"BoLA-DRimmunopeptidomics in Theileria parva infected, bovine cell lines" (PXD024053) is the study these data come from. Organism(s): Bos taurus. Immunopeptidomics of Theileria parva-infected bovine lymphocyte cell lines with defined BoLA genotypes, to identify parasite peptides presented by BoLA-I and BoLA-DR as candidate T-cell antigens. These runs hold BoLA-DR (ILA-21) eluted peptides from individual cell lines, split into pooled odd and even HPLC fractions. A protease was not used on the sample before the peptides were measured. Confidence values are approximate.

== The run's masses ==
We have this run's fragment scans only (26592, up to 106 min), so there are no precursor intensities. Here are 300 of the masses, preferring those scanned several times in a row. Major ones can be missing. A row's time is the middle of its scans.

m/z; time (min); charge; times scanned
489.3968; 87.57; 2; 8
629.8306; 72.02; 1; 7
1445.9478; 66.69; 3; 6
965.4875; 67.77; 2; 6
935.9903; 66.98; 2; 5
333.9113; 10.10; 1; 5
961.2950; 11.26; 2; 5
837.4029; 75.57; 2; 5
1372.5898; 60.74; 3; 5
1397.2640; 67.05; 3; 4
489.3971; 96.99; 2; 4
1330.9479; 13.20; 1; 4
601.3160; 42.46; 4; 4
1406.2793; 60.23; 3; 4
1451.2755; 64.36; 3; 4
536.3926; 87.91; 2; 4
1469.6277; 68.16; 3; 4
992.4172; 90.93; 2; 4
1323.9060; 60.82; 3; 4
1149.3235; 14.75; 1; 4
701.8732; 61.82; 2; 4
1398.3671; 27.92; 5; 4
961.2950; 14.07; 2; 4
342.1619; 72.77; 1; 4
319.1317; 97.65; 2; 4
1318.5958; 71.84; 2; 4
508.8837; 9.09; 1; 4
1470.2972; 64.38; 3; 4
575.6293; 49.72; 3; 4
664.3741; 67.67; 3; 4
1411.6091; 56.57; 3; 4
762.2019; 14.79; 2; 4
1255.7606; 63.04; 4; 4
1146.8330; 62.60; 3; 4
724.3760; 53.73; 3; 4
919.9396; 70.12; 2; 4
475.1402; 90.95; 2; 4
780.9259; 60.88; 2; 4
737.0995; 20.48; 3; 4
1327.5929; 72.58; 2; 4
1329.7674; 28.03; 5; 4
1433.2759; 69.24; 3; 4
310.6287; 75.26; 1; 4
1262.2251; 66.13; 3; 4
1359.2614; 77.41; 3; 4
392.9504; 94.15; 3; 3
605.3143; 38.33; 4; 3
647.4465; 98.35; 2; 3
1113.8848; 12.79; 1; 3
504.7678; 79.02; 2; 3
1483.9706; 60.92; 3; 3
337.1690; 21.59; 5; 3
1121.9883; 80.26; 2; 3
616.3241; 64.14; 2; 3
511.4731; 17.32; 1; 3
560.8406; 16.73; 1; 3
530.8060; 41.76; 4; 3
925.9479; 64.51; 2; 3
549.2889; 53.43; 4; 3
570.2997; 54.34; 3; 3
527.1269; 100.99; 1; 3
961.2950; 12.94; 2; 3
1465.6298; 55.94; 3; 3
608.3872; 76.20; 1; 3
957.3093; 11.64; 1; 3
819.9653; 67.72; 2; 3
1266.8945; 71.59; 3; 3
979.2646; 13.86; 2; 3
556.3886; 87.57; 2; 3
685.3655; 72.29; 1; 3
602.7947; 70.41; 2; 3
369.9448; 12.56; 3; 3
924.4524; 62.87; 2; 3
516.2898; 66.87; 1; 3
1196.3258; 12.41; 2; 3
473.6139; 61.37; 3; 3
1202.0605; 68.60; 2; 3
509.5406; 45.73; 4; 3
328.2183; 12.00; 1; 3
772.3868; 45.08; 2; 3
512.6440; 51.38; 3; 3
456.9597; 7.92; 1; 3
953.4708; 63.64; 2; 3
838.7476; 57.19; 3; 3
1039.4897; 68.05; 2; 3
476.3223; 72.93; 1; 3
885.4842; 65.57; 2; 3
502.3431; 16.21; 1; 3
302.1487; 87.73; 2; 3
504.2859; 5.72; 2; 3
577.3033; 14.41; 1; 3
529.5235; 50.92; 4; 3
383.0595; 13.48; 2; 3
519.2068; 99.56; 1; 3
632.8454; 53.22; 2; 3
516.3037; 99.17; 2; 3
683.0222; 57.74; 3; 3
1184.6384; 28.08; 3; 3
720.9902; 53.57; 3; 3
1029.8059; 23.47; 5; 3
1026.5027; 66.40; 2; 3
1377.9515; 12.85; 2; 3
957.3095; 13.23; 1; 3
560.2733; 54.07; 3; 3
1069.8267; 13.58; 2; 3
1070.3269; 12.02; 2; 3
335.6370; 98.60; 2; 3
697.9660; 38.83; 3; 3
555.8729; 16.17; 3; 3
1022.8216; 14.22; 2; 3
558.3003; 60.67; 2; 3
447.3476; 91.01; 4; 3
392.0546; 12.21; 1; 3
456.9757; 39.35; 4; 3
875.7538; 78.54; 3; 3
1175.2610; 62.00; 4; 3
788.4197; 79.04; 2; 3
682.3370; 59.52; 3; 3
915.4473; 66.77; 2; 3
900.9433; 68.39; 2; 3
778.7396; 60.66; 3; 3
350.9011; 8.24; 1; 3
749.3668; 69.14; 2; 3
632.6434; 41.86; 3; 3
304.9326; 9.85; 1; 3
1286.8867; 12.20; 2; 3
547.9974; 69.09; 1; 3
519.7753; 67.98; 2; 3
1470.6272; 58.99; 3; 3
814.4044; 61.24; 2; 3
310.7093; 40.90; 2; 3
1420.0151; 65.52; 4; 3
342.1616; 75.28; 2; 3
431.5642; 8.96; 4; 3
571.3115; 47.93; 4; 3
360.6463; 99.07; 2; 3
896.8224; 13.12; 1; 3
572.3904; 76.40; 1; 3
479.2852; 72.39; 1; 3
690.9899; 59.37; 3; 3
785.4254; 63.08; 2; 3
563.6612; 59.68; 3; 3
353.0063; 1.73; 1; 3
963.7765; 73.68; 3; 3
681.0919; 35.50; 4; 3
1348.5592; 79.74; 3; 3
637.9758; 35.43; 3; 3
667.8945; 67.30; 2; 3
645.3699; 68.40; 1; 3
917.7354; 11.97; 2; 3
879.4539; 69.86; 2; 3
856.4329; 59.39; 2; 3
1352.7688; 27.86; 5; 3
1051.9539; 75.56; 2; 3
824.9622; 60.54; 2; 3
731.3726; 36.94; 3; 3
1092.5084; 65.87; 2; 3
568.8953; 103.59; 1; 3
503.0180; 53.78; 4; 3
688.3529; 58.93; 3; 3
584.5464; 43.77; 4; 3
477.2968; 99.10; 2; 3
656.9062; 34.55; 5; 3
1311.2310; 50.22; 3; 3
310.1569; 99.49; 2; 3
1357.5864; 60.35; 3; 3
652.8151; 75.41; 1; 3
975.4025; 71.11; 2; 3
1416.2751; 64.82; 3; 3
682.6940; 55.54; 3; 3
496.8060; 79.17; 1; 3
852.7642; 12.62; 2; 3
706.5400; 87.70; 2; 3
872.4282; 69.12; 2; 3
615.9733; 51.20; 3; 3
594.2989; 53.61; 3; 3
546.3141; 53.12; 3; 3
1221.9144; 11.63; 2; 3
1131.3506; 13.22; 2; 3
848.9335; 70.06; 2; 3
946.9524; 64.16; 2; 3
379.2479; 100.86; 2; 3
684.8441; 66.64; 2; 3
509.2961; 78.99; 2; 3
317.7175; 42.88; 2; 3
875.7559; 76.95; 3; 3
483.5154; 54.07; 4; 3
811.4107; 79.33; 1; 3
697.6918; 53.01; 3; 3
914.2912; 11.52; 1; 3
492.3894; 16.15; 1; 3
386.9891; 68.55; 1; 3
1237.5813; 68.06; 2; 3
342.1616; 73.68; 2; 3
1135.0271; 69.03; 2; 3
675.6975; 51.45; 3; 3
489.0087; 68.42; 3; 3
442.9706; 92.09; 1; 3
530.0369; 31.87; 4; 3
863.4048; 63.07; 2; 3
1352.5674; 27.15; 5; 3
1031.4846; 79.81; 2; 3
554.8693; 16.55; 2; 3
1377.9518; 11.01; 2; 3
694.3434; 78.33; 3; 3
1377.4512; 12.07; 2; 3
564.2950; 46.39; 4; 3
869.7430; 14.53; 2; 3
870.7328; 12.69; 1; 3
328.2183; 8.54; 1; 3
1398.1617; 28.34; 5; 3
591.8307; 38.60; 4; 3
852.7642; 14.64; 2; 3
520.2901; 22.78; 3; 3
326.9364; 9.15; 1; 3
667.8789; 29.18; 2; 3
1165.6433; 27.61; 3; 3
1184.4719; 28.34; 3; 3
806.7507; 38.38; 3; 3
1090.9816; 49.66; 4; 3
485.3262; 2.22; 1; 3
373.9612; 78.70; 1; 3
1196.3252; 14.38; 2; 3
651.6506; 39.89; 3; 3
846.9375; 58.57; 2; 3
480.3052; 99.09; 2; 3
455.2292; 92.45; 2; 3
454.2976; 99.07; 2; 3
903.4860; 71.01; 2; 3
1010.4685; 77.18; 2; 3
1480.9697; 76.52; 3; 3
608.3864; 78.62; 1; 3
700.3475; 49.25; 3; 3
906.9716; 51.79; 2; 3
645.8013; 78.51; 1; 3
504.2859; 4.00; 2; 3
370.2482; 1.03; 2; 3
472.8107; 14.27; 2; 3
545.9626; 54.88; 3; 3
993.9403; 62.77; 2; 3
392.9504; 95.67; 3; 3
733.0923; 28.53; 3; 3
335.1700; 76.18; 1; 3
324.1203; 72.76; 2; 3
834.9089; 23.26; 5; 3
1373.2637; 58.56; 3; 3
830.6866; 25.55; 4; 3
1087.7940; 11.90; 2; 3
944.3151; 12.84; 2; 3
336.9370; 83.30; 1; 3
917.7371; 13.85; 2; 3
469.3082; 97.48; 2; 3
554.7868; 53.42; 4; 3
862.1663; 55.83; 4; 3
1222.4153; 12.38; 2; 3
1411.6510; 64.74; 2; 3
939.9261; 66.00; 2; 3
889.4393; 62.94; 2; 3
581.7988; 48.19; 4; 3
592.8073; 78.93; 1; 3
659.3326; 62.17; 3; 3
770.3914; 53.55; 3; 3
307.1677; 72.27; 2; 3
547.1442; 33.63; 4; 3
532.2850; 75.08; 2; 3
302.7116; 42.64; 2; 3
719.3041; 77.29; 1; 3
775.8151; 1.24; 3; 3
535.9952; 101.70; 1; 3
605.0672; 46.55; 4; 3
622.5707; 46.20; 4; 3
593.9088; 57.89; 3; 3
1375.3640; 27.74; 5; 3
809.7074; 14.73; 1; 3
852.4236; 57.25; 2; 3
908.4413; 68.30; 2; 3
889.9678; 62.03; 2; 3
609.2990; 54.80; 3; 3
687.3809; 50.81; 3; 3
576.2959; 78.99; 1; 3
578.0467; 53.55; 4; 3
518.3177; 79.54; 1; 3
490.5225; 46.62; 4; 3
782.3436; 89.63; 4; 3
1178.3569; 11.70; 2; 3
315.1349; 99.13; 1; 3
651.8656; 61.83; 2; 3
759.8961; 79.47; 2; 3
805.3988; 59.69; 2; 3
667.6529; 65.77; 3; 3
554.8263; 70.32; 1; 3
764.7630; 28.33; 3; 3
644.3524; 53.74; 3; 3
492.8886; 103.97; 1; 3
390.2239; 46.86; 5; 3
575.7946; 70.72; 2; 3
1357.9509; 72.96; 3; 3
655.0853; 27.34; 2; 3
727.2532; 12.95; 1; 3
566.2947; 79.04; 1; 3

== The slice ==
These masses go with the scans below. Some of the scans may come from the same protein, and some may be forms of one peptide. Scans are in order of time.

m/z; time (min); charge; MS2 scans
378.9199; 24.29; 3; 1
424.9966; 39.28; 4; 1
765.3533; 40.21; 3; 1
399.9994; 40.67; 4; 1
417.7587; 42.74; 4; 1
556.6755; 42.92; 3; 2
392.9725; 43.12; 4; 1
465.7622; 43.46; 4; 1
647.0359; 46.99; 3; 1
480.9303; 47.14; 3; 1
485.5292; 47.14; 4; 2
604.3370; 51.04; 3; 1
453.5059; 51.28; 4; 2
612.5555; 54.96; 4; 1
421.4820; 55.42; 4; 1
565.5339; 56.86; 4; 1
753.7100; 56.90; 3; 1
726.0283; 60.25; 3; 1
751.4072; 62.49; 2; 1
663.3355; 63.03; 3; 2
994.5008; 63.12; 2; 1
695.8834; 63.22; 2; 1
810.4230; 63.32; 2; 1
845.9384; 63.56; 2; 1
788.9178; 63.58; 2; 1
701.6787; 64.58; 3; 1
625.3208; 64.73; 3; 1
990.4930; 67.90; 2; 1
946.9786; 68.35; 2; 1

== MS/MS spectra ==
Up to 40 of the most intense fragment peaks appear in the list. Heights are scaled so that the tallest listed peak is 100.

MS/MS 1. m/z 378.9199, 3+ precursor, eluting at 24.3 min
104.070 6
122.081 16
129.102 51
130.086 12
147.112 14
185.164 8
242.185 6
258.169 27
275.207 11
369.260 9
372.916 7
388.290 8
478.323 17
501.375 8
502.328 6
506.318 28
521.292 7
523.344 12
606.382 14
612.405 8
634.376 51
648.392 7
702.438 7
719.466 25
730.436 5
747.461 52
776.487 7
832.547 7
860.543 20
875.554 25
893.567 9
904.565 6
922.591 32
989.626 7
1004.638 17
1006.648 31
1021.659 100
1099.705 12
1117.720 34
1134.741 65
Matches:
1) IVRHQLLKK (prob. 0.99)
Source protein: Cytochrome c oxidase subunit 7C, mitochondrial (COX7C, P00430)
Identified fragments: y1 147.112; y2 275.207; y3 388.290; y4 501.375; y7 922.591; y8 1021.659; b3 369.260; b4 506.318; b5 634.376; b6 747.461; b7 860.543; y1-H2O 129.102; y1-NH3 130.086; y5-NH3 612.405; y8-NH3 1004.638; b6-NH3 730.436; a2 185.164; a4 478.323; a5 606.382; a6 719.466; a7 832.547; precursor-H2O 3+ 372.916; precursor 1134.741; int(LK) 242.185; int(VRHQ) 521.292

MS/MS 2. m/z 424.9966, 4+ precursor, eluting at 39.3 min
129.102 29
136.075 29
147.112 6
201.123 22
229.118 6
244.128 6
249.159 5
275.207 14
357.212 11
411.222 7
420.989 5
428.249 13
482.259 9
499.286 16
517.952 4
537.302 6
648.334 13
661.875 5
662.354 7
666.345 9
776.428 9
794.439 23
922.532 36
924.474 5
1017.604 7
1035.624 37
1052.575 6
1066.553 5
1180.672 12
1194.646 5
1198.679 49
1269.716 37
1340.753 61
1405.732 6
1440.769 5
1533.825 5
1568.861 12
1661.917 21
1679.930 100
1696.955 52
Matches:
1) KDIAAYIKKEFDKK (prob. 0.99)
Source protein: Dynein light chain 2, cytoplasmic (DYNLL2, Q3MHR3)
Identified fragments: y1 147.112; y2 275.207; y4 537.302; y5 666.345; y6 794.439; y7 922.532; y8 1035.624; y9 1198.679; y10 1269.716; y11 1340.753; y13 1568.861; b2 244.128; b3 357.212; b4 428.249; b5 499.286; b6 662.354; y1-H2O 129.102; y5-H2O 648.334; y6-H2O 776.428; y8-H2O 1017.604; y9-H2O 1180.672; y11-H2O 2+ 661.875; b4-NH3 411.222; b5-NH3 482.259; b12-NH3 1405.732; b13-NH3 1533.825; precursor 1696.955; int(DI-CO) 201.123; int(DI) 229.118; immonium Y 136.075

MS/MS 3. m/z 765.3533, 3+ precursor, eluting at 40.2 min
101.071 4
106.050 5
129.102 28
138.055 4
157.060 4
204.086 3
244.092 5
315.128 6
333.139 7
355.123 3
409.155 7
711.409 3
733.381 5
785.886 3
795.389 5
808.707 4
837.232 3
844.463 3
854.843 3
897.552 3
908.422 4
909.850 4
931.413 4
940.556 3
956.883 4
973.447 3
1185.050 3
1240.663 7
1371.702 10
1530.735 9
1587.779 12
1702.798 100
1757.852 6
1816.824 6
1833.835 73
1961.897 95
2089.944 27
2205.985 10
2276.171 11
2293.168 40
Matches:
1) (ac)-SDRKAVIKNADMSEDMQQDA (prob. 0.90)
Source protein: Dynein light chain 2, cytoplasmic (DYNLL2, Q3MHR3)
Identified fragments: y3 333.139; b8 940.556; b11 1240.663; b12 1371.702; b14 1587.779; b15 1702.798; b16 1833.835; b17 1961.897; b18 2089.944; y3-H2O 315.128; b14-NH3 2+ 785.886; b16-NH3 1816.824; b16-H2O 2+ 908.422; int(QD) 244.092; immonium Q 101.071

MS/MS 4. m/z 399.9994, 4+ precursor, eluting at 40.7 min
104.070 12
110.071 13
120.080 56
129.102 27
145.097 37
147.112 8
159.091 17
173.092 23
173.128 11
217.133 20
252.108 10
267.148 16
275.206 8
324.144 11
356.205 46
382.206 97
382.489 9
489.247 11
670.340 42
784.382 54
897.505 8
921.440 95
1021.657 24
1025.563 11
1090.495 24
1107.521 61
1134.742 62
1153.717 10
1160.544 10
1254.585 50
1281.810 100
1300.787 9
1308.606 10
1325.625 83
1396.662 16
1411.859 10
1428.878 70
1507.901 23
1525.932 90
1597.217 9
Relative to scan 1, the neutral mass is about 462.23 Da heavier. Shared peaks include that scan's y1, y2 and y8.
Matches:
1) APFFIVRHQLLKK (prob. 0.99)
Source protein: Cytochrome c oxidase subunit 7C, mitochondrial (COX7C, P00430)
Identified fragments: y1 147.112; y2 275.206; y8 1021.657; y9 1134.742; y10 1281.810; y11 1428.878; y12 1525.932; y1-H2O 129.102; y11-NH3 1411.859; immonium H 110.071; immonium F 120.080

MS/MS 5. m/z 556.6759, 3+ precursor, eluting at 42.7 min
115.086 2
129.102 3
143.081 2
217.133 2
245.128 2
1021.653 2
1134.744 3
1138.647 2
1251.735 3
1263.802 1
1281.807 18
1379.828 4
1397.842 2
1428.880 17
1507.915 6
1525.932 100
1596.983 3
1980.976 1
Relative to scan 4, this peptide measures about 71.04 Da heavier. Shared peaks include that scan's y8, y9, y10, y11 and y12.
Matches:
1) AAPFFIVRHQLLKK (prob. 0.90)
Source protein: Cytochrome c oxidase subunit 7C, mitochondrial (COX7C, P00430)
Identified fragments: y8 1021.653; y9 1134.744; y10 1281.807; y11 1428.880; y12 1525.932; y13 1596.983; b2 143.081; y1-H2O 129.102; a2 115.086; int(PF-CO) 217.133; int(PF) 245.128

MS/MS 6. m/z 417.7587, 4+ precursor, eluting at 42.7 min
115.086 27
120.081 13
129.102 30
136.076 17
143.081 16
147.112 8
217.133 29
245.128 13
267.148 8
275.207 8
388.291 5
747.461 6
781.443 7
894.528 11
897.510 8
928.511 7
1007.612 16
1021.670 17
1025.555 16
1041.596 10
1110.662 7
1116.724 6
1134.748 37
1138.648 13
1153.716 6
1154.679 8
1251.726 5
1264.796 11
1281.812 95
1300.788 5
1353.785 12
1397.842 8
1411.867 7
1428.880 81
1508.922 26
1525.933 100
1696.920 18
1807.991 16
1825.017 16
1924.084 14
Same neutral mass as scan 5, at another charge and at about the same time. Recurring here: that scan's b2, y8, y9, y10, y11 and y12.
Matches:
1) AAPFFIVRHQLLKK (prob. 0.99)
Source protein: Cytochrome c oxidase subunit 7C, mitochondrial (COX7C, P00430)
Identified fragments: y1 147.112; y2 275.207; y3 388.291; y8 1021.670; y9 1134.748; y10 1281.812; y11 1428.880; y12 1525.933; b2 143.081; y1-H2O 129.102; y10-NH3 1264.796; a2 115.086; int(PF-CO) 217.133; int(PF) 245.128; immonium F 120.081

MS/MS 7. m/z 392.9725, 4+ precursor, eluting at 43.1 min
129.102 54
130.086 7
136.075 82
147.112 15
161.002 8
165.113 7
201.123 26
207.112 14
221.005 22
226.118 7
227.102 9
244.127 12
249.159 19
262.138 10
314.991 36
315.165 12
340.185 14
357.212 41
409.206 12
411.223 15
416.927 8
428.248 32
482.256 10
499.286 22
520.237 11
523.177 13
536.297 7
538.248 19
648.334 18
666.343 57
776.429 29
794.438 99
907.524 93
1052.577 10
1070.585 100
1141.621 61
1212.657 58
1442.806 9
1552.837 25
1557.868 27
Against scan 2, this peptide measures about 128.10 Da lighter. Recurring here: that scan's b2, b3, b4, b5 and y1. Shifted by that mass: scan 2's y4 to 409.206 (y3 here), y5 to 538.248 (y4 here), y6 to 666.343 (y5 here), y7 to 794.438 (y6 here), y8 to 907.524 (y7 here).
Matches:
1) KDIAAYIKKEFDK (prob. 0.99)
Source protein: Dynein light chain 2, cytoplasmic (DYNLL2, Q3MHR3)
Identified fragments: y1 147.112; y2 262.138; y3 409.206; y4 538.248; y5 666.343; y6 794.438; y7 907.524; y8 1070.585; y9 1141.621; y10 1212.657; b2 244.127; b3 357.212; b4 428.248; b5 499.286; y1-H2O 129.102; y1-NH3 130.086; y4-H2O 520.237; y5-H2O 648.334; y6-H2O 776.429; y8-H2O 1052.577; b2-H2O 226.118; b2-NH3 227.102; b3-NH3 340.185; b4-NH3 411.223; b5-NH3 482.256; immonium Y 136.075

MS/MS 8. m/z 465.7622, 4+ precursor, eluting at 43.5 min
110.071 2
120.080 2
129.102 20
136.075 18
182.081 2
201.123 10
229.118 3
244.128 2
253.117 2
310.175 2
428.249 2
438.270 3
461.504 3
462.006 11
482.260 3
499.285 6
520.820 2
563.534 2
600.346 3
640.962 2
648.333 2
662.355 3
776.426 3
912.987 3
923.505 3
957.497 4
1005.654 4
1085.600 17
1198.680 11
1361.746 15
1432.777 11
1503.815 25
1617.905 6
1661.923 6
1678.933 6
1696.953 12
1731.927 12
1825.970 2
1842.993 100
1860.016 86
Compared with scan 2, this peptide measures about 163.06 Da heavier. The peaks in common include that scan's b2, b4, b5 and b6. Shifted by that mass: scan 2's y1 to 310.175 (y2 here), y2 to 438.270 (y3 here), y6 to 957.497 (y7 here), y7 to 1085.600 (y8 here), y8 to 1198.680 (y9 here).
Matches:
1) KDIAAYIKKEFDKKY (prob. 0.99)
Source protein: Dynein light chain 2, cytoplasmic (DYNLL2, Q3MHR3)
Identified fragments: y1 182.081; y2 310.175; y3 438.270; y7 957.497; y8 1085.600; y9 1198.680; y10 1361.746; y11 1432.777; y12 1503.815; y14 1731.927; b2 244.128; b4 428.249; b5 499.285; b6 662.355; b14 1678.933; b5-NH3 482.260; b14-NH3 1661.923; precursor-NH3 4+ 461.504; precursor 1860.016; immonium F 120.080; immonium Y 136.075

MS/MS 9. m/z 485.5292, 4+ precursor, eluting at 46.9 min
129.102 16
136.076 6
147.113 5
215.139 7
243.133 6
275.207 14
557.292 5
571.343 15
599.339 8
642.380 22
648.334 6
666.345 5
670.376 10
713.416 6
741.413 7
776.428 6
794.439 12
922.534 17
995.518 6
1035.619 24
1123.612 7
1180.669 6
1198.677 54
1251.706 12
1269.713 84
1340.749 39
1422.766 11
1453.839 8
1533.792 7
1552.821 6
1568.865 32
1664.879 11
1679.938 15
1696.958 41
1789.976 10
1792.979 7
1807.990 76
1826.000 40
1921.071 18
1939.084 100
Compared with scan 2, the neutral mass is about 242.13 Da heavier. Recurring here: that scan's y5, y6, y7, y8, y9, y10, y11 and y13. Shifted by that mass: scan 2's b3 to 599.339 (b5 here), b4 to 670.376 (b6 here), b5 to 741.413 (b7 here).
Matches:
1) IEKDIAAYIKKEFDKK (prob. 0.99)
Source protein: Dynein light chain 2, cytoplasmic (DYNLL2, Q3MHR3)
Identified fragments: y1 147.113; y2 275.207; y5 666.345; y6 794.439; y7 922.534; y8 1035.619; y9 1198.677; y10 1269.713; y11 1340.749; y12 1453.839; y13 1568.865; y14 1696.958; y15 1826.000; b2 243.133; b5 599.339; b6 670.376; b7 741.413; b14 1664.879; b15 1792.979; y1-H2O 129.102; y5-H2O 648.334; y6-H2O 776.428; y9-H2O 1180.669; y10-H2O 1251.706; y14-NH3 1679.938; y15-H2O 1807.990; a2 215.139; a5 571.343; a6 642.380; a7 713.416; precursor 1939.084; immonium Y 136.076

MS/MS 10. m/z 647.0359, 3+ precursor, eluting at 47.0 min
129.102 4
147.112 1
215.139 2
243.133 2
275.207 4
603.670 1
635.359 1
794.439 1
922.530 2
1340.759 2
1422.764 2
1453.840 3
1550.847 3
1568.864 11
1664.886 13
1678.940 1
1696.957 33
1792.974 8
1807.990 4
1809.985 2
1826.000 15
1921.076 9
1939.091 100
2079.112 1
Same neutral mass as scan 9, at another charge and at about the same time. Recurring here: scan 9's y2, y6, y7, y11, y12, y13, y14 and y15.
Matches:
1) IEKDIAAYIKKEFDKK (prob. 0.99)
Source protein: Dynein light chain 2, cytoplasmic (DYNLL2, Q3MHR3)
Identified fragments: y1 147.112; y2 275.207; y6 794.439; y7 922.530; y10 2+ 635.359; y11 1340.759; y12 1453.840; y13 1568.864; y14 1696.957; y15 1826.000; b2 243.133; b14 1664.886; b15 1792.974; y1-H2O 129.102; y13-H2O 1550.847; y14-H2O 1678.940; y15-H2O 1807.990; a2 215.139; precursor 1939.091

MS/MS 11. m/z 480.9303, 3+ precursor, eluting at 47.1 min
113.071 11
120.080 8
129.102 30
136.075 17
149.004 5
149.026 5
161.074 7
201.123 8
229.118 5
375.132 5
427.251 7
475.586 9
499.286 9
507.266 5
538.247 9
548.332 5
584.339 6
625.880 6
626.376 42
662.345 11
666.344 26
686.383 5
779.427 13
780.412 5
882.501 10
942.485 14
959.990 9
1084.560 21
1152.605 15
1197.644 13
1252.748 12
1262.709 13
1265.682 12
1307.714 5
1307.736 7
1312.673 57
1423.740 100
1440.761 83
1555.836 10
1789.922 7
Relative to scan 7, this peptide measures about 128.09 Da lighter. Shared peaks include that scan's b5. Moved by the same mass: that scan's y5 to 538.247 (y4 here), y6 to 666.344 (y5 here), y7 to 779.427 (y6 here), y8 to 942.485 (y7 here), y10 to 1084.560 (y9 here).
Matches:
1) KDIAAYIKKEFD (prob. 0.99)
Source protein: Dynein light chain 2, cytoplasmic (DYNLL2, Q3MHR3)
Identified fragments: y4 538.247; y5 666.344; y6 779.427; y7 942.485; y8 2+ 507.266; y9 1084.560; y10 1197.644; y11 1312.673; b5 499.286; b6 662.345; b11 1307.736; precursor 1440.761; immonium F 120.080; immonium Y 136.075

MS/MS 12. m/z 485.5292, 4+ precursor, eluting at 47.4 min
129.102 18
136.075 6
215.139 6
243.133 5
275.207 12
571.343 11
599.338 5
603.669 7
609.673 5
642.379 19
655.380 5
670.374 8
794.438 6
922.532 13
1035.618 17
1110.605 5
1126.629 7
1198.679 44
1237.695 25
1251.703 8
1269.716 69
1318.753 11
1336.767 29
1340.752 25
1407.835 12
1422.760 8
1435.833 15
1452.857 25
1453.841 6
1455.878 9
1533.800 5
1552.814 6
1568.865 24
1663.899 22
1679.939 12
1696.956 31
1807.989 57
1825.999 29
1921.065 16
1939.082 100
The same precursor as scan 9. The peaks in common include that scan's y8, y9, y10, y11, y12, y13, y14 and y15.
Matches:
1) IEKDIAAYIKKEFDKK (prob. 0.99)
Source protein: Dynein light chain 2, cytoplasmic (DYNLL2, Q3MHR3)
Identified fragments: y2 275.207; y6 794.438; y7 922.532; y8 1035.618; y9 1198.679; y10 1269.716; y11 1340.752; y12 1453.841; y13 1568.865; y14 1696.956; y15 1825.999; b2 243.133; b5 599.338; b6 670.374; y1-H2O 129.102; y10-H2O 1251.703; y12-H2O 1435.833; y14-NH3 1679.939; y15-H2O 1807.989; a2 215.139; a5 571.343; a6 642.379; precursor 1939.082; immonium Y 136.075

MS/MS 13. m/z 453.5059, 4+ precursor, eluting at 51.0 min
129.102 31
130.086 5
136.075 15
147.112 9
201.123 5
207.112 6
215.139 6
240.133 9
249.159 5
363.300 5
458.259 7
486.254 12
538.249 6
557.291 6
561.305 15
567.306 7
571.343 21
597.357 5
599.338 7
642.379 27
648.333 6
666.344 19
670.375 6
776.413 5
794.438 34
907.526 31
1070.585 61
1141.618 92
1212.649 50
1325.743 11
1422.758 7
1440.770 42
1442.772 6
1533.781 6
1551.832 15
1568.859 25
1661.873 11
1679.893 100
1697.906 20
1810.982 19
Against scan 10, the neutral mass is about 128.09 Da lighter. Recurring here: scan 10's y1. Moved by the same mass: that scan's y6 to 666.344 (y5 here), y7 to 794.438 (y6 here), y11 to 1212.649 (y10 here), y12 to 1325.743 (y11 here), y13 to 1440.770 (y12 here).
Matches:
1) IEKDIAAYIKKEFDK (prob. 0.99)
Source protein: Dynein light chain 2, cytoplasmic (DYNLL2, Q3MHR3)
Identified fragments: y1 147.112; y4 538.249; y5 666.344; y6 794.438; y7 907.526; y8 1070.585; y9 1141.618; y10 1212.649; y11 1325.743; y12 1440.770; y13 1568.859; y14 1697.906; b4 486.254; b5 599.338; b6 670.375; y1-H2O 129.102; y1-NH3 130.086; y5-H2O 648.333; y12-H2O 1422.758; y13-NH3 1551.832; y14-H2O 1679.893; a2 215.139; a4 458.259; a5 571.343; a6 642.379; precursor 1810.982; immonium Y 136.075

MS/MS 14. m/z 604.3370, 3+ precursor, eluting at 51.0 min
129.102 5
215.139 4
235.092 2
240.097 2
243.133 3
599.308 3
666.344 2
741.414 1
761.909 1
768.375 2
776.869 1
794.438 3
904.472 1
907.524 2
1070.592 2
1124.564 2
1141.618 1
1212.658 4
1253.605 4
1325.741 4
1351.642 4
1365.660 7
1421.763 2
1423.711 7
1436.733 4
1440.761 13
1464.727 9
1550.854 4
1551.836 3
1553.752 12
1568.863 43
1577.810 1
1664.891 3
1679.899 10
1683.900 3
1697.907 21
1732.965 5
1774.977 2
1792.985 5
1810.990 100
The same neutral mass as scan 13, at another charge and at about the same time. Recurring here: scan 13's y7, y8, y9, y10, y11, y12, y13 and y14.
Matches:
1) IEKDIAAYIKKEFDK (prob. 0.99)
Source protein: Dynein light chain 2, cytoplasmic (DYNLL2, Q3MHR3)
Identified fragments: y5 666.344; y6 794.438; y7 907.524; y8 1070.592; y9 1141.618; y10 1212.658; y11 1325.741; y12 1440.761; y13 1568.863; y14 1697.907; b2 243.133; b7 741.414; b8 904.472; b14 1664.891; y1-H2O 129.102; y13-H2O 1550.854; y13-NH3 1551.836; y14-H2O 1679.899; a2 215.139; precursor 1810.990

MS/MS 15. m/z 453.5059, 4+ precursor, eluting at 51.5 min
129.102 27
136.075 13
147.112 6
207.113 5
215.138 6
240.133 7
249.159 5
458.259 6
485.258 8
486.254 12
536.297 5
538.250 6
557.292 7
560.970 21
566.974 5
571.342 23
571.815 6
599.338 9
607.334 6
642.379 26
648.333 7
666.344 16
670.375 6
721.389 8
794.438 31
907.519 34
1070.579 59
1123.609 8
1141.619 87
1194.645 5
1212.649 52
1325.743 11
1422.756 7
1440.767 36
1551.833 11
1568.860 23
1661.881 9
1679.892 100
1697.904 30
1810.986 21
Same precursor as scan 13. Recurring here: scan 13's y7, y8, y9, y10, y11, y12, y13 and y14.
Matches:
1) IEKDIAAYIKKEFDK (prob. 0.99)
Source protein: Dynein light chain 2, cytoplasmic (DYNLL2, Q3MHR3)
Identified fragments: y1 147.112; y4 538.250; y5 666.344; y6 794.438; y7 907.519; y8 1070.579; y9 1141.619; y10 1212.649; y11 1325.743; y12 1440.767; y13 1568.860; y14 1697.904; b4 486.254; b5 599.338; b6 670.375; y1-H2O 129.102; y5-H2O 648.333; y9-H2O 1123.609; y10-H2O 1194.645; y12-H2O 1422.756; y13-NH3 1551.833; y14-H2O 1679.892; a2 215.138; a4 458.259; a5 571.342; a6 642.379; precursor 1810.986; immonium Y 136.075

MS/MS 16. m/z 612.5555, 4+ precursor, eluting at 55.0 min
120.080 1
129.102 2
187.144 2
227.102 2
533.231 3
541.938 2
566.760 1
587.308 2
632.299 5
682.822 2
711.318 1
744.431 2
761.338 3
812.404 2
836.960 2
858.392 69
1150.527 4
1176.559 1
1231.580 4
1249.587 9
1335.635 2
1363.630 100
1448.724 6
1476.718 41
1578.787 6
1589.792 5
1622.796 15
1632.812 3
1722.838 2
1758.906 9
Matches:
1) STDYHARFATVNILPEVENDR (prob. 0.90)
Source protein: RBR-type E3 ubiquitin transferase (RNF19A, E1BIP5)
Identified fragments: y4 533.231; y5 632.299; y6 761.338; y7 858.392; b10 1150.527; b11 1249.587; b12 1363.630; b13 1476.718; b14 1589.792; b10-H2O 2+ 566.760; b11-H2O 1231.580; a12 1335.635; a13 1448.724; int(PE) 227.102; immonium F 120.080

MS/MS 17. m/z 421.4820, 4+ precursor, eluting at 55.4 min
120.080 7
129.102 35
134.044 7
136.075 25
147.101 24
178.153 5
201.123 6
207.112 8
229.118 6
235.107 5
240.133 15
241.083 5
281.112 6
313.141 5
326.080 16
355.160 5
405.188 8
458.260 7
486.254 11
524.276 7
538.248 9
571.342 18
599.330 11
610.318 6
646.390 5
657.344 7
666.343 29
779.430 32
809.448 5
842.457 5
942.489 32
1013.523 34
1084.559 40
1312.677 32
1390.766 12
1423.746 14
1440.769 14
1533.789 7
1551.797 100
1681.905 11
Relative to scan 14, this peptide measures about 128.09 Da lighter. Moved by the same mass: scan 14's y5 to 538.248 (y4 here), y6 to 666.343 (y5 here), y7 to 779.430 (y6 here), y8 to 942.489 (y7 here), y9 to 1013.523 (y8 here).
Matches:
1) IEKDIAAYIKKEFD (prob. 0.99)
Source protein: Dynein light chain 2, cytoplasmic (DYNLL2, Q3MHR3)
Identified fragments: y1 134.044; y2 281.112; y4 538.248; y5 666.343; y6 779.430; y7 942.489; y8 1013.523; y9 1084.559; y11 1312.677; y12 1440.769; b4 486.254; y12-NH3 1423.746; y13-H2O 1551.797; a4 458.260; int(DI-CO) 201.123; int(AY-CO) 207.112; int(DI) 229.118; int(AY) 235.107; immonium F 120.080; immonium Y 136.075

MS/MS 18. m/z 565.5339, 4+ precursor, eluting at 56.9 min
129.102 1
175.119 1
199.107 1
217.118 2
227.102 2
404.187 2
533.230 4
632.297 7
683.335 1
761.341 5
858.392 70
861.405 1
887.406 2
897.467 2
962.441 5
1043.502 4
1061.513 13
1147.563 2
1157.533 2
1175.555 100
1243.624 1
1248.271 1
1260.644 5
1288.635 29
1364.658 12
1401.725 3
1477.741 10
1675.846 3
Relative to scan 16, the neutral mass is about 188.09 Da lighter. Recurring here: scan 16's y4, y5, y6 and y7. Moved by the same mass: that scan's b10 to 962.441 (b8 here), b11 to 1061.513 (b9 here), b12 to 1175.555 (b10 here), b13 to 1288.635 (b11 here), b14 to 1401.725 (b12 here).
Matches:
1) DYHARFATVNILPEVENDR (prob. 0.99)
Source protein: RBR-type E3 ubiquitin transferase (RNF19A, E1BIP5)
Identified fragments: y1 175.119; y3 404.187; y4 533.230; y5 632.297; y6 761.341; y7 858.392; b7 861.405; b8 962.441; b9 1061.513; b10 1175.555; b11 1288.635; b12 1401.725; b9-H2O 1043.502; a10 1147.563; a11 1260.644; int(PE-CO) 199.107; int(PE) 227.102

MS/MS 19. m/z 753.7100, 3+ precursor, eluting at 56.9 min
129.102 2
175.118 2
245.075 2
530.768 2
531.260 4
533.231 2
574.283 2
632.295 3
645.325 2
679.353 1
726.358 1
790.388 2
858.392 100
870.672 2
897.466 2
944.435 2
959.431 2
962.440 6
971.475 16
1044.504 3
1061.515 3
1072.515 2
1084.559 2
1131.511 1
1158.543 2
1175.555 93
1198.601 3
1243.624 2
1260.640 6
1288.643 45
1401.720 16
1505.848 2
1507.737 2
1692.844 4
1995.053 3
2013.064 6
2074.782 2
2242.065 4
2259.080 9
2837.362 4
Same neutral mass as scan 18, in a different charge state and at about the same time. Shared peaks include that scan's b9, b10, b11, b12, y1, y4, y5 and y7.
Matches:
1) DYHARFATVNILPEVENDR (prob. 0.90)
Source protein: RBR-type E3 ubiquitin transferase (RNF19A, E1BIP5)
Identified fragments: y1 175.118; y4 533.231; y5 632.295; y7 858.392; y8 971.475; y9 1084.559; y10 1198.601; b8 962.440; b9 1061.515; b9 2+ 531.260; b10 1175.555; b11 1288.643; b12 1401.720; b8-H2O 944.435; a11 1260.640

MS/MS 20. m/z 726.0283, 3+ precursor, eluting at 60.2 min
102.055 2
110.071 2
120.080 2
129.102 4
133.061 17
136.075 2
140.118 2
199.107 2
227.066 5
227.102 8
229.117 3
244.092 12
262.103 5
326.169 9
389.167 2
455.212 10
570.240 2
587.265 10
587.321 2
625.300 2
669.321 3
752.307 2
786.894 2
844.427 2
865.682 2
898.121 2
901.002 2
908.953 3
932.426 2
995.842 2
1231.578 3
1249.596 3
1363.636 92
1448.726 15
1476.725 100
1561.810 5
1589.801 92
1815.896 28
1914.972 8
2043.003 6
Compared with scan 16, this peptide measures about 271.13 Da lighter. The peaks in common include scan 16's b11, b12, b13 and b14. Shifted by that mass: scan 16's y4 to 262.103 (y2 here), y7 to 587.265 (y5 here).
Matches:
1) STDYHARFATVNILPEVEN (prob. 0.90)
Source protein: RBR-type E3 ubiquitin transferase (RNF19A, E1BIP5)
Identified fragments: y1 133.061; y2 262.103; y5 587.265; b11 1249.596; b11 2+ 625.300; b12 1363.636; b13 1476.725; b14 1589.801; b16 1815.896; b17 1914.972; y2-H2O 244.092; y5-NH3 570.240; b11-H2O 1231.578; b14-NH3 2+ 786.894; a13 1448.726; a14 1561.810; int(PE-CO) 199.107; int(PE) 227.102; int(EV) 229.117; int(PEV) 326.169; int(PEVE) 455.212; immonium E 102.055; immonium H 110.071; immonium F 120.080; immonium Y 136.075

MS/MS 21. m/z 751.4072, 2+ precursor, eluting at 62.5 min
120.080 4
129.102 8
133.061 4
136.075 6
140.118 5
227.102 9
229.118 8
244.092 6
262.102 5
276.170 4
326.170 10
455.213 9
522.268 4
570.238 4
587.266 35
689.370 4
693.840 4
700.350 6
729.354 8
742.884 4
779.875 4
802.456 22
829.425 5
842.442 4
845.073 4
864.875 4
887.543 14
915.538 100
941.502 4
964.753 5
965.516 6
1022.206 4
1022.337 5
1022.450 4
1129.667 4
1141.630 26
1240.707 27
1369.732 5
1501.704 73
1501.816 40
Compared with scan 20, the neutral mass is about 674.26 Da lighter. Recurring here: scan 20's y1, y2 and y5. Moved by the same mass: that scan's b12 to 689.370 (b6 here), b13 to 802.456 (b7 here), b14 to 915.538 (b8 here), b16 to 1141.630 (b10 here), b17 to 1240.707 (b11 here).
Matches:
1) RFATVNILPEVEN (prob. 0.99)
Source protein: RBR-type E3 ubiquitin transferase (RNF19A, E1BIP5)
Identified fragments: y1 133.061; y2 262.102; y5 587.266; y6 700.350; b6 689.370; b7 802.456; b8 915.538; b10 1141.630; b11 1240.707; b12 1369.732; y2-H2O 244.092; y5-NH3 570.238; a8 887.543; precursor-NH3 2+ 742.884; int(PE) 227.102; int(EV) 229.118; int(PEV) 326.170; int(PEVE) 455.213; immonium F 120.080

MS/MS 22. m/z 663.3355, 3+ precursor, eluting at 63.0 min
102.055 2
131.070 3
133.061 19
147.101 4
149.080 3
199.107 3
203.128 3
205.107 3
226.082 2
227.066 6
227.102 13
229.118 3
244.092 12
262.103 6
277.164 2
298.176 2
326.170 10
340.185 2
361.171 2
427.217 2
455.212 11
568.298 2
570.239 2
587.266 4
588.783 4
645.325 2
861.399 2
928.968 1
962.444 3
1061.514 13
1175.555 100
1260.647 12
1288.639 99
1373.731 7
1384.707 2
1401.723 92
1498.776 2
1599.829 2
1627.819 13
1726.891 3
Compared with scan 20, this peptide measures about 188.08 Da lighter. Shared peaks include scan 20's y1, y2 and y5. Shifted by that mass: that scan's b11 to 1061.514 (b9 here), b12 to 1175.555 (b10 here), b13 to 1288.639 (b11 here), b14 to 1401.723 (b12 here), b16 to 1627.819 (b14 here).
Matches:
1) DYHARFATVNILPEVEN (prob. 0.99)
Source protein: RBR-type E3 ubiquitin transferase (RNF19A, E1BIP5)
Identified fragments: y1 133.061; y2 262.103; y3 361.171; y5 587.266; b7 861.399; b8 962.444; b9 1061.514; b10 1175.555; b11 1288.639; b12 1401.723; b13 1498.776; b14 1627.819; b15 1726.891; y2-H2O 244.092; y5-NH3 570.239; b12-NH3 1384.707; a11 1260.647; a12 1373.731; a14 1599.829; int(PE-CO) 199.107; int(PE) 227.102; int(EV) 229.118; int(PEV) 326.170; int(LPE) 340.185; int(PEVE) 455.212; immonium E 102.055

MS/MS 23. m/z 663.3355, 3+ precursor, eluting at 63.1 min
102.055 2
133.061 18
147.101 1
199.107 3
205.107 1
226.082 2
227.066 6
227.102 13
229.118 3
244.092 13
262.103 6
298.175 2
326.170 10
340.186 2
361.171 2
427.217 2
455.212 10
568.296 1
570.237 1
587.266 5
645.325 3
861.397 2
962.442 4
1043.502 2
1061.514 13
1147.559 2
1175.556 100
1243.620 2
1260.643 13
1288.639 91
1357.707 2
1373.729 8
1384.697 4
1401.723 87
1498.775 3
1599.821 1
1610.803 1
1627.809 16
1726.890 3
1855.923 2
The same precursor as scan 22 and at about the same time. The peaks in common include that scan's b12, b13, b14, b15, y1, y2, y3 and y5.
Matches:
1) DYHARFATVNILPEVEN (prob. 0.99)
Source protein: RBR-type E3 ubiquitin transferase (RNF19A, E1BIP5)
Identified fragments: y1 133.061; y2 262.103; y3 361.171; y5 587.266; b7 861.397; b8 962.442; b9 1061.514; b10 1175.556; b11 1288.639; b12 1401.723; b13 1498.775; b14 1627.809; b15 1726.890; b16 1855.923; y2-H2O 244.092; y5-NH3 570.237; b9-H2O 1043.502; b12-NH3 1384.697; b14-NH3 1610.803; a10 1147.559; a11 1260.643; a12 1373.729; a14 1599.821; int(PE-CO) 199.107; int(PE) 227.102; int(EV) 229.118; int(PEV) 326.170; int(LPE) 340.186; int(PEVE) 455.212; immonium E 102.055

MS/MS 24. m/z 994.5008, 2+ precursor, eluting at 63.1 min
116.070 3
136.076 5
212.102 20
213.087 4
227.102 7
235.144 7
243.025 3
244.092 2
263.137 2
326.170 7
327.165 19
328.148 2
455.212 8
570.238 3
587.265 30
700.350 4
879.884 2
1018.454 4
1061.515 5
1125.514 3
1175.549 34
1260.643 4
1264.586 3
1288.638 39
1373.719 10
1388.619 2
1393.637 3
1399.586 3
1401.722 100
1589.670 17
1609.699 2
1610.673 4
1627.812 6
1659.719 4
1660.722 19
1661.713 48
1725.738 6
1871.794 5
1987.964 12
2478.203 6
Same neutral mass as scan 22, at another charge and at about the same time. The peaks in common include scan 22's b9, b10, b11, b12, b14 and y5.
Matches:
1) DYHARFATVNILPEVEN (prob. 0.90)
Source protein: RBR-type E3 ubiquitin transferase (RNF19A, E1BIP5)
Identified fragments: y5 587.265; y6 700.350; b9 1061.515; b10 1175.549; b11 1288.638; b12 1401.722; b14 1627.812; y2-H2O 244.092; y5-NH3 570.238; a11 1260.643; a12 1373.719; int(PE) 227.102; int(PEV) 326.170; int(PEVE) 455.212; immonium Y 136.076
Looks chimeric with: YVDDTQFVRFDSDAPDP, charge 2, m/z 993.94; its peaks: y1 116.070; b2 263.137; y3 328.148; y12 1393.637; y14 1609.699; b14 1659.719; b16 1871.794

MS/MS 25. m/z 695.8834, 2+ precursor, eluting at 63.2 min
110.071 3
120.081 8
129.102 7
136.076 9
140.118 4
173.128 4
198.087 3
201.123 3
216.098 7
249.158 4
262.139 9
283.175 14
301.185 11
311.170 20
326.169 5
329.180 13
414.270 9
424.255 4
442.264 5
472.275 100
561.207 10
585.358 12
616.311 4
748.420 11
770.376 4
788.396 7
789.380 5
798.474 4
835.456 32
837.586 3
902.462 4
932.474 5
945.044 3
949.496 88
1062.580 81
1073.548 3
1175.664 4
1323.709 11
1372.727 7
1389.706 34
Matches:
1) AGSILNSYIPLDK (prob. 0.99)
Source protein: RBR-type E3 ubiquitin transferase (RNF19A, E1BIP5)
Identified fragments: y2 262.139; y4 472.275; y5 585.358; y6 748.420; y7 835.456; y8 949.496; y9 1062.580; y10 1175.664; b3 216.098; b4 329.180; b5 442.264; y1-H2O 129.102; y8-NH3 932.474; b3-H2O 198.087; b4-H2O 311.170; b5-H2O 424.255; b8-H2O 788.396; b8-NH3 789.380; b9-NH3 902.462; a4 301.185; a5 414.270; int(SI-CO) 173.128; int(SI) 201.123; int(PLD) 326.169; immonium Y 136.076

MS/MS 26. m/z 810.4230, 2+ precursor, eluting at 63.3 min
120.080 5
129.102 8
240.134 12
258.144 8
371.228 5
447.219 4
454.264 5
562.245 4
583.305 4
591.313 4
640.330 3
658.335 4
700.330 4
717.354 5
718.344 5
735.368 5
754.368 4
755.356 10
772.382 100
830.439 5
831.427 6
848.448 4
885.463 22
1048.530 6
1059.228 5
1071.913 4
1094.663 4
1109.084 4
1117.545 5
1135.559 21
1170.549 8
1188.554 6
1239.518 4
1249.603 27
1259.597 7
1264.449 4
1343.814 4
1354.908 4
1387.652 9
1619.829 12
Matches:
1) GSILNSYIPLDKEGN (prob. 0.99)
Source protein: RBR-type E3 ubiquitin transferase (RNF19A, E1BIP5)
Identified fragments: y4 447.219; y5 562.245; y7 772.382; y8 885.463; y9 1048.530; y10 1135.559; y11 1249.603; b3 258.144; b4 371.228; b7 735.368; b8 848.448; y7-H2O 754.368; y7-NH3 755.356; y10-H2O 1117.545; b3-H2O 240.134; b7-H2O 717.354; b7-NH3 718.344; b8-H2O 830.439; b8-NH3 831.427; precursor 1619.829; int(PLDK) 454.264; int(PLDKE) 583.305; int(PLDKEG) 640.330

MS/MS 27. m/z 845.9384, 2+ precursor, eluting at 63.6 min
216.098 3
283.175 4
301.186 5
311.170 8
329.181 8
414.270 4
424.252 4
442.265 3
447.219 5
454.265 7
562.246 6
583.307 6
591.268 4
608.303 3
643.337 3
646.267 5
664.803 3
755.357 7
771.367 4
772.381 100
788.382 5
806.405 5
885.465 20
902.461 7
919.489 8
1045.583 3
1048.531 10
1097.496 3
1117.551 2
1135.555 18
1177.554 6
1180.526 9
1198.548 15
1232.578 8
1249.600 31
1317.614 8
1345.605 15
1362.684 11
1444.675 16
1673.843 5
Against scan 26, the neutral mass is about 71.03 Da heavier. Shared peaks include scan 26's y4, y5, y7, y8, y9, y10 and y11. Shifted by that mass: scan 26's b3 to 329.181 (b4 here), b4 to 442.265 (b5 here), b7 to 806.405 (b8 here), b8 to 919.489 (b9 here).
Matches:
1) AGSILNSYIPLDKEGN (prob. 0.99)
Source protein: RBR-type E3 ubiquitin transferase (RNF19A, E1BIP5)
Identified fragments: y4 447.219; y5 562.246; y7 772.381; y8 885.465; y9 1048.531; y10 1135.555; y11 1249.600; y12 1362.684; b3 216.098; b4 329.181; b5 442.265; b7 643.337; b8 806.405; b9 919.489; y7-NH3 755.357; y10-H2O 1117.551; y11-NH3 1232.578; b4-H2O 311.170; b5-H2O 424.252; b9-NH3 902.461; a4 301.186; a5 414.270; int(PLDK) 454.265; int(PLDKE) 583.307

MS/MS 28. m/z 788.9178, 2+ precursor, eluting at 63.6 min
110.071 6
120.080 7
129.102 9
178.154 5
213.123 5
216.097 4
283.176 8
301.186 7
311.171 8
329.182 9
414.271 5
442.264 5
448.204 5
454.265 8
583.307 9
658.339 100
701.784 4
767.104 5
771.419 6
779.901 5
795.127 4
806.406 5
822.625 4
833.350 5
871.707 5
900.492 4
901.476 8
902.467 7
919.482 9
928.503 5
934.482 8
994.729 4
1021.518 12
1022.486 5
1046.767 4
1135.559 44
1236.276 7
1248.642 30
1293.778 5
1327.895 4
Compared with scan 27, the neutral mass is about 114.04 Da lighter. The peaks in common include that scan's b3, b4, b5, b8 and b9. Shifted by that mass: that scan's y5 to 448.204 (y4 here), y7 to 658.339 (y6 here), y8 to 771.419 (y7 here), y9 to 934.482 (y8 here), y10 to 1021.518 (y9 here).
Matches:
1) AGSILNSYIPLDKEG (prob. 0.99)
Source protein: RBR-type E3 ubiquitin transferase (RNF19A, E1BIP5)
Identified fragments: y4 448.204; y6 658.339; y7 771.419; y8 934.482; y9 1021.518; y10 1135.559; y11 1248.642; b3 216.097; b4 329.182; b5 442.264; b8 806.406; b9 919.482; b4-H2O 311.171; b9-H2O 901.476; b9-NH3 902.467; a4 301.186; a5 414.271; precursor-H2O 2+ 779.901; int(PLDK) 454.265; int(PLDKE) 583.307

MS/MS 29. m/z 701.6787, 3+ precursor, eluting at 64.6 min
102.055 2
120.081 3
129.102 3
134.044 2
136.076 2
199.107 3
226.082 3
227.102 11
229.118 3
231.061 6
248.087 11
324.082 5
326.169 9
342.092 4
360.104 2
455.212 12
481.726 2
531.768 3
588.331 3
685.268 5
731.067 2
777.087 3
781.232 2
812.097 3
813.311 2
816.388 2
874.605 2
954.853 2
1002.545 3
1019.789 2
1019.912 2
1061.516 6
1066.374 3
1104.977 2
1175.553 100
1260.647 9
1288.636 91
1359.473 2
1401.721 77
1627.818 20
Relative to scan 24, this peptide measures about 115.03 Da heavier. Shared peaks include that scan's b9, b10, b11, b12 and b14.
Matches:
1) DYHARFATVNILPEVEND (prob. 0.90)
Source protein: RBR-type E3 ubiquitin transferase (RNF19A, E1BIP5)
Identified fragments: y1 134.044; y2 248.087; b8 2+ 481.726; b9 1061.516; b10 1175.553; b11 1288.636; b12 1401.721; b14 1627.818; y2-NH3 231.061; y3-NH3 360.104; y6-NH3 685.268; a11 1260.647; int(PE-CO) 199.107; int(PE) 227.102; int(EV) 229.118; int(PEV) 326.169; int(PEVE) 455.212; immonium E 102.055; immonium F 120.081; immonium Y 136.076

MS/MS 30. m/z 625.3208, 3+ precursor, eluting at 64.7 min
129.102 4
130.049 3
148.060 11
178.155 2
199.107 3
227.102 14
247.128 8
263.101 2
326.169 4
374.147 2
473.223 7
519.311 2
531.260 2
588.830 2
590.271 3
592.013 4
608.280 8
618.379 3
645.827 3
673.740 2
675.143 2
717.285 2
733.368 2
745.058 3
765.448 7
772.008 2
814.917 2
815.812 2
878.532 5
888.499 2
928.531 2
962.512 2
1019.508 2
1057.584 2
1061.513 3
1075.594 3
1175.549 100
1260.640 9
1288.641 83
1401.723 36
Against scan 22, the neutral mass is about 114.04 Da lighter. Shared peaks include scan 22's b9, b10, b11 and b12. Shifted by that mass: scan 22's y2 to 148.060 (y1 here), y3 to 247.128 (y2 here), y5 to 473.223 (y4 here).
Matches:
1) DYHARFATVNILPEVE (prob. 0.90)
Source protein: RBR-type E3 ubiquitin transferase (RNF19A, E1BIP5)
Identified fragments: y1 148.060; y2 247.128; y4 473.223; b9 1061.513; b9 2+ 531.260; b10 1175.549; b11 1288.641; b12 1401.723; y1-H2O 130.049; a11 1260.640; int(PE-CO) 199.107; int(PE) 227.102; int(PEV) 326.169

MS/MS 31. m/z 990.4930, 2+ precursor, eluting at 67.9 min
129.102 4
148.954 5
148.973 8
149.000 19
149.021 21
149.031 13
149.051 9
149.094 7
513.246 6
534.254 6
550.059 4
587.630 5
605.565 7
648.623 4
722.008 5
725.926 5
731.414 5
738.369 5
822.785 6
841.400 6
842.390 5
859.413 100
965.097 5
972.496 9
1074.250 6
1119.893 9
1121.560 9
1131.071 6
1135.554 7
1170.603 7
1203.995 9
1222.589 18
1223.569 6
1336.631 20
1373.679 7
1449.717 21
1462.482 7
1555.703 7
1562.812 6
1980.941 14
Matches:
1) AMAGSILNSYIPLDKEGNS (prob. 0.90)
Source protein: RBR-type E3 ubiquitin transferase (RNF19A, E1BIP5)
Identified fragments: y5 534.254; y8 859.413; y9 972.496; y10 1135.554; y11 1222.589; y12 1336.631; y13 1449.717; y14 1562.812; b11 1121.560; y8-H2O 841.400; y8-NH3 842.390; b6-H2O 513.246

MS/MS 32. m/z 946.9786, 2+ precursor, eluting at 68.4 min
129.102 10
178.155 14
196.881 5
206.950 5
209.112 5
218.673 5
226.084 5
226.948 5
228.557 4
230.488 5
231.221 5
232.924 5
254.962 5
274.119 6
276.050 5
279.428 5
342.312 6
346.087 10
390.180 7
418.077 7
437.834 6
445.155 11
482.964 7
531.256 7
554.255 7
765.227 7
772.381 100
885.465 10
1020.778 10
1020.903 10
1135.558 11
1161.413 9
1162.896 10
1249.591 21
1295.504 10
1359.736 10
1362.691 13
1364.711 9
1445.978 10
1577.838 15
Compared with scan 31, this peptide measures about 87.03 Da lighter. Shifted by that mass: that scan's y8 to 772.381 (y7 here), y9 to 885.465 (y8 here), y11 to 1135.558 (y10 here), y12 to 1249.591 (y11 here), y13 to 1362.691 (y12 here).
Matches:
1) AMAGSILNSYIPLDKEGN (prob. 0.90)
Source protein: RBR-type E3 ubiquitin transferase (RNF19A, E1BIP5)
Identified fragments: y7 772.381; y8 885.465; y10 1135.558; y11 1249.591; y12 1362.691; b3 274.119; b6 531.256

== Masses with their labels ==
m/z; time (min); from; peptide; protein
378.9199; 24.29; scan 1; IVRHQLLKK; COX7C
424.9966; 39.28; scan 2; KDIAAYIKKEFDKK; DYNLL2
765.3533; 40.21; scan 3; (ac)-SDRKAVIKNADMSEDMQQDA; DYNLL2
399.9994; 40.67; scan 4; APFFIVRHQLLKK; COX7C
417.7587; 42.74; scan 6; AAPFFIVRHQLLKK; COX7C
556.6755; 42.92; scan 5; AAPFFIVRHQLLKK; COX7C
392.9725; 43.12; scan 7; KDIAAYIKKEFDK; DYNLL2
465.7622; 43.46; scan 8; KDIAAYIKKEFDKKY; DYNLL2
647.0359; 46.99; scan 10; IEKDIAAYIKKEFDKK; DYNLL2
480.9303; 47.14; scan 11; KDIAAYIKKEFD; DYNLL2
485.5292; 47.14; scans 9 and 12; IEKDIAAYIKKEFDKK; DYNLL2
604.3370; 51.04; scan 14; IEKDIAAYIKKEFDK; DYNLL2
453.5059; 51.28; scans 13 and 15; IEKDIAAYIKKEFDK; DYNLL2
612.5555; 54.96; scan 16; STDYHARFATVNILPEVENDR; RNF19A
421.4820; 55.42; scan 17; IEKDIAAYIKKEFD; DYNLL2
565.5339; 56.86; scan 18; DYHARFATVNILPEVENDR; RNF19A
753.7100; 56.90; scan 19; DYHARFATVNILPEVENDR; RNF19A
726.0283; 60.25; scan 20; STDYHARFATVNILPEVEN; RNF19A
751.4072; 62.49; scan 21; RFATVNILPEVEN; RNF19A
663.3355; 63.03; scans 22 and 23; DYHARFATVNILPEVEN; RNF19A
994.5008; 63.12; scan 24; DYHARFATVNILPEVEN; RNF19A
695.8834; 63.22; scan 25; AGSILNSYIPLDK; RNF19A
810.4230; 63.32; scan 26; GSILNSYIPLDKEGN; RNF19A
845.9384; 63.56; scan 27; AGSILNSYIPLDKEGN; RNF19A
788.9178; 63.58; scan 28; AGSILNSYIPLDKEG; RNF19A
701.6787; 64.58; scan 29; DYHARFATVNILPEVEND; RNF19A
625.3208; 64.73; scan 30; DYHARFATVNILPEVE; RNF19A
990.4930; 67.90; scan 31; AMAGSILNSYIPLDKEGNS; RNF19A
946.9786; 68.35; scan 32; AMAGSILNSYIPLDKEGN; RNF19A

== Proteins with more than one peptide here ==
- Scans 1, 4, 5 and 6: 3 peptides of Cytochrome c oxidase subunit 7C, mitochondrial (COX7C, P00430). These scans cover residues 50-63 of its 63 residues.
- Scans 2, 3, 7, 8, 9, 10, 11, 12, 13, 14, 15 and 17: 8 peptides of Dynein light chain 2, cytoplasmic (DYNLL2, Q3MHR3). These scans cover residues 2-21 and 34-50 of its 89 residues.
- Scans 16, 18, 19, 20, 21, 22, 23, 24, 25, 26, 27, 28, 29, 30, 31 and 32: 13 peptides of RBR-type E3 ubiquitin transferase (RNF19A, E1BIP5). These scans cover residues 595-613 and 747-767 of its 838 residues.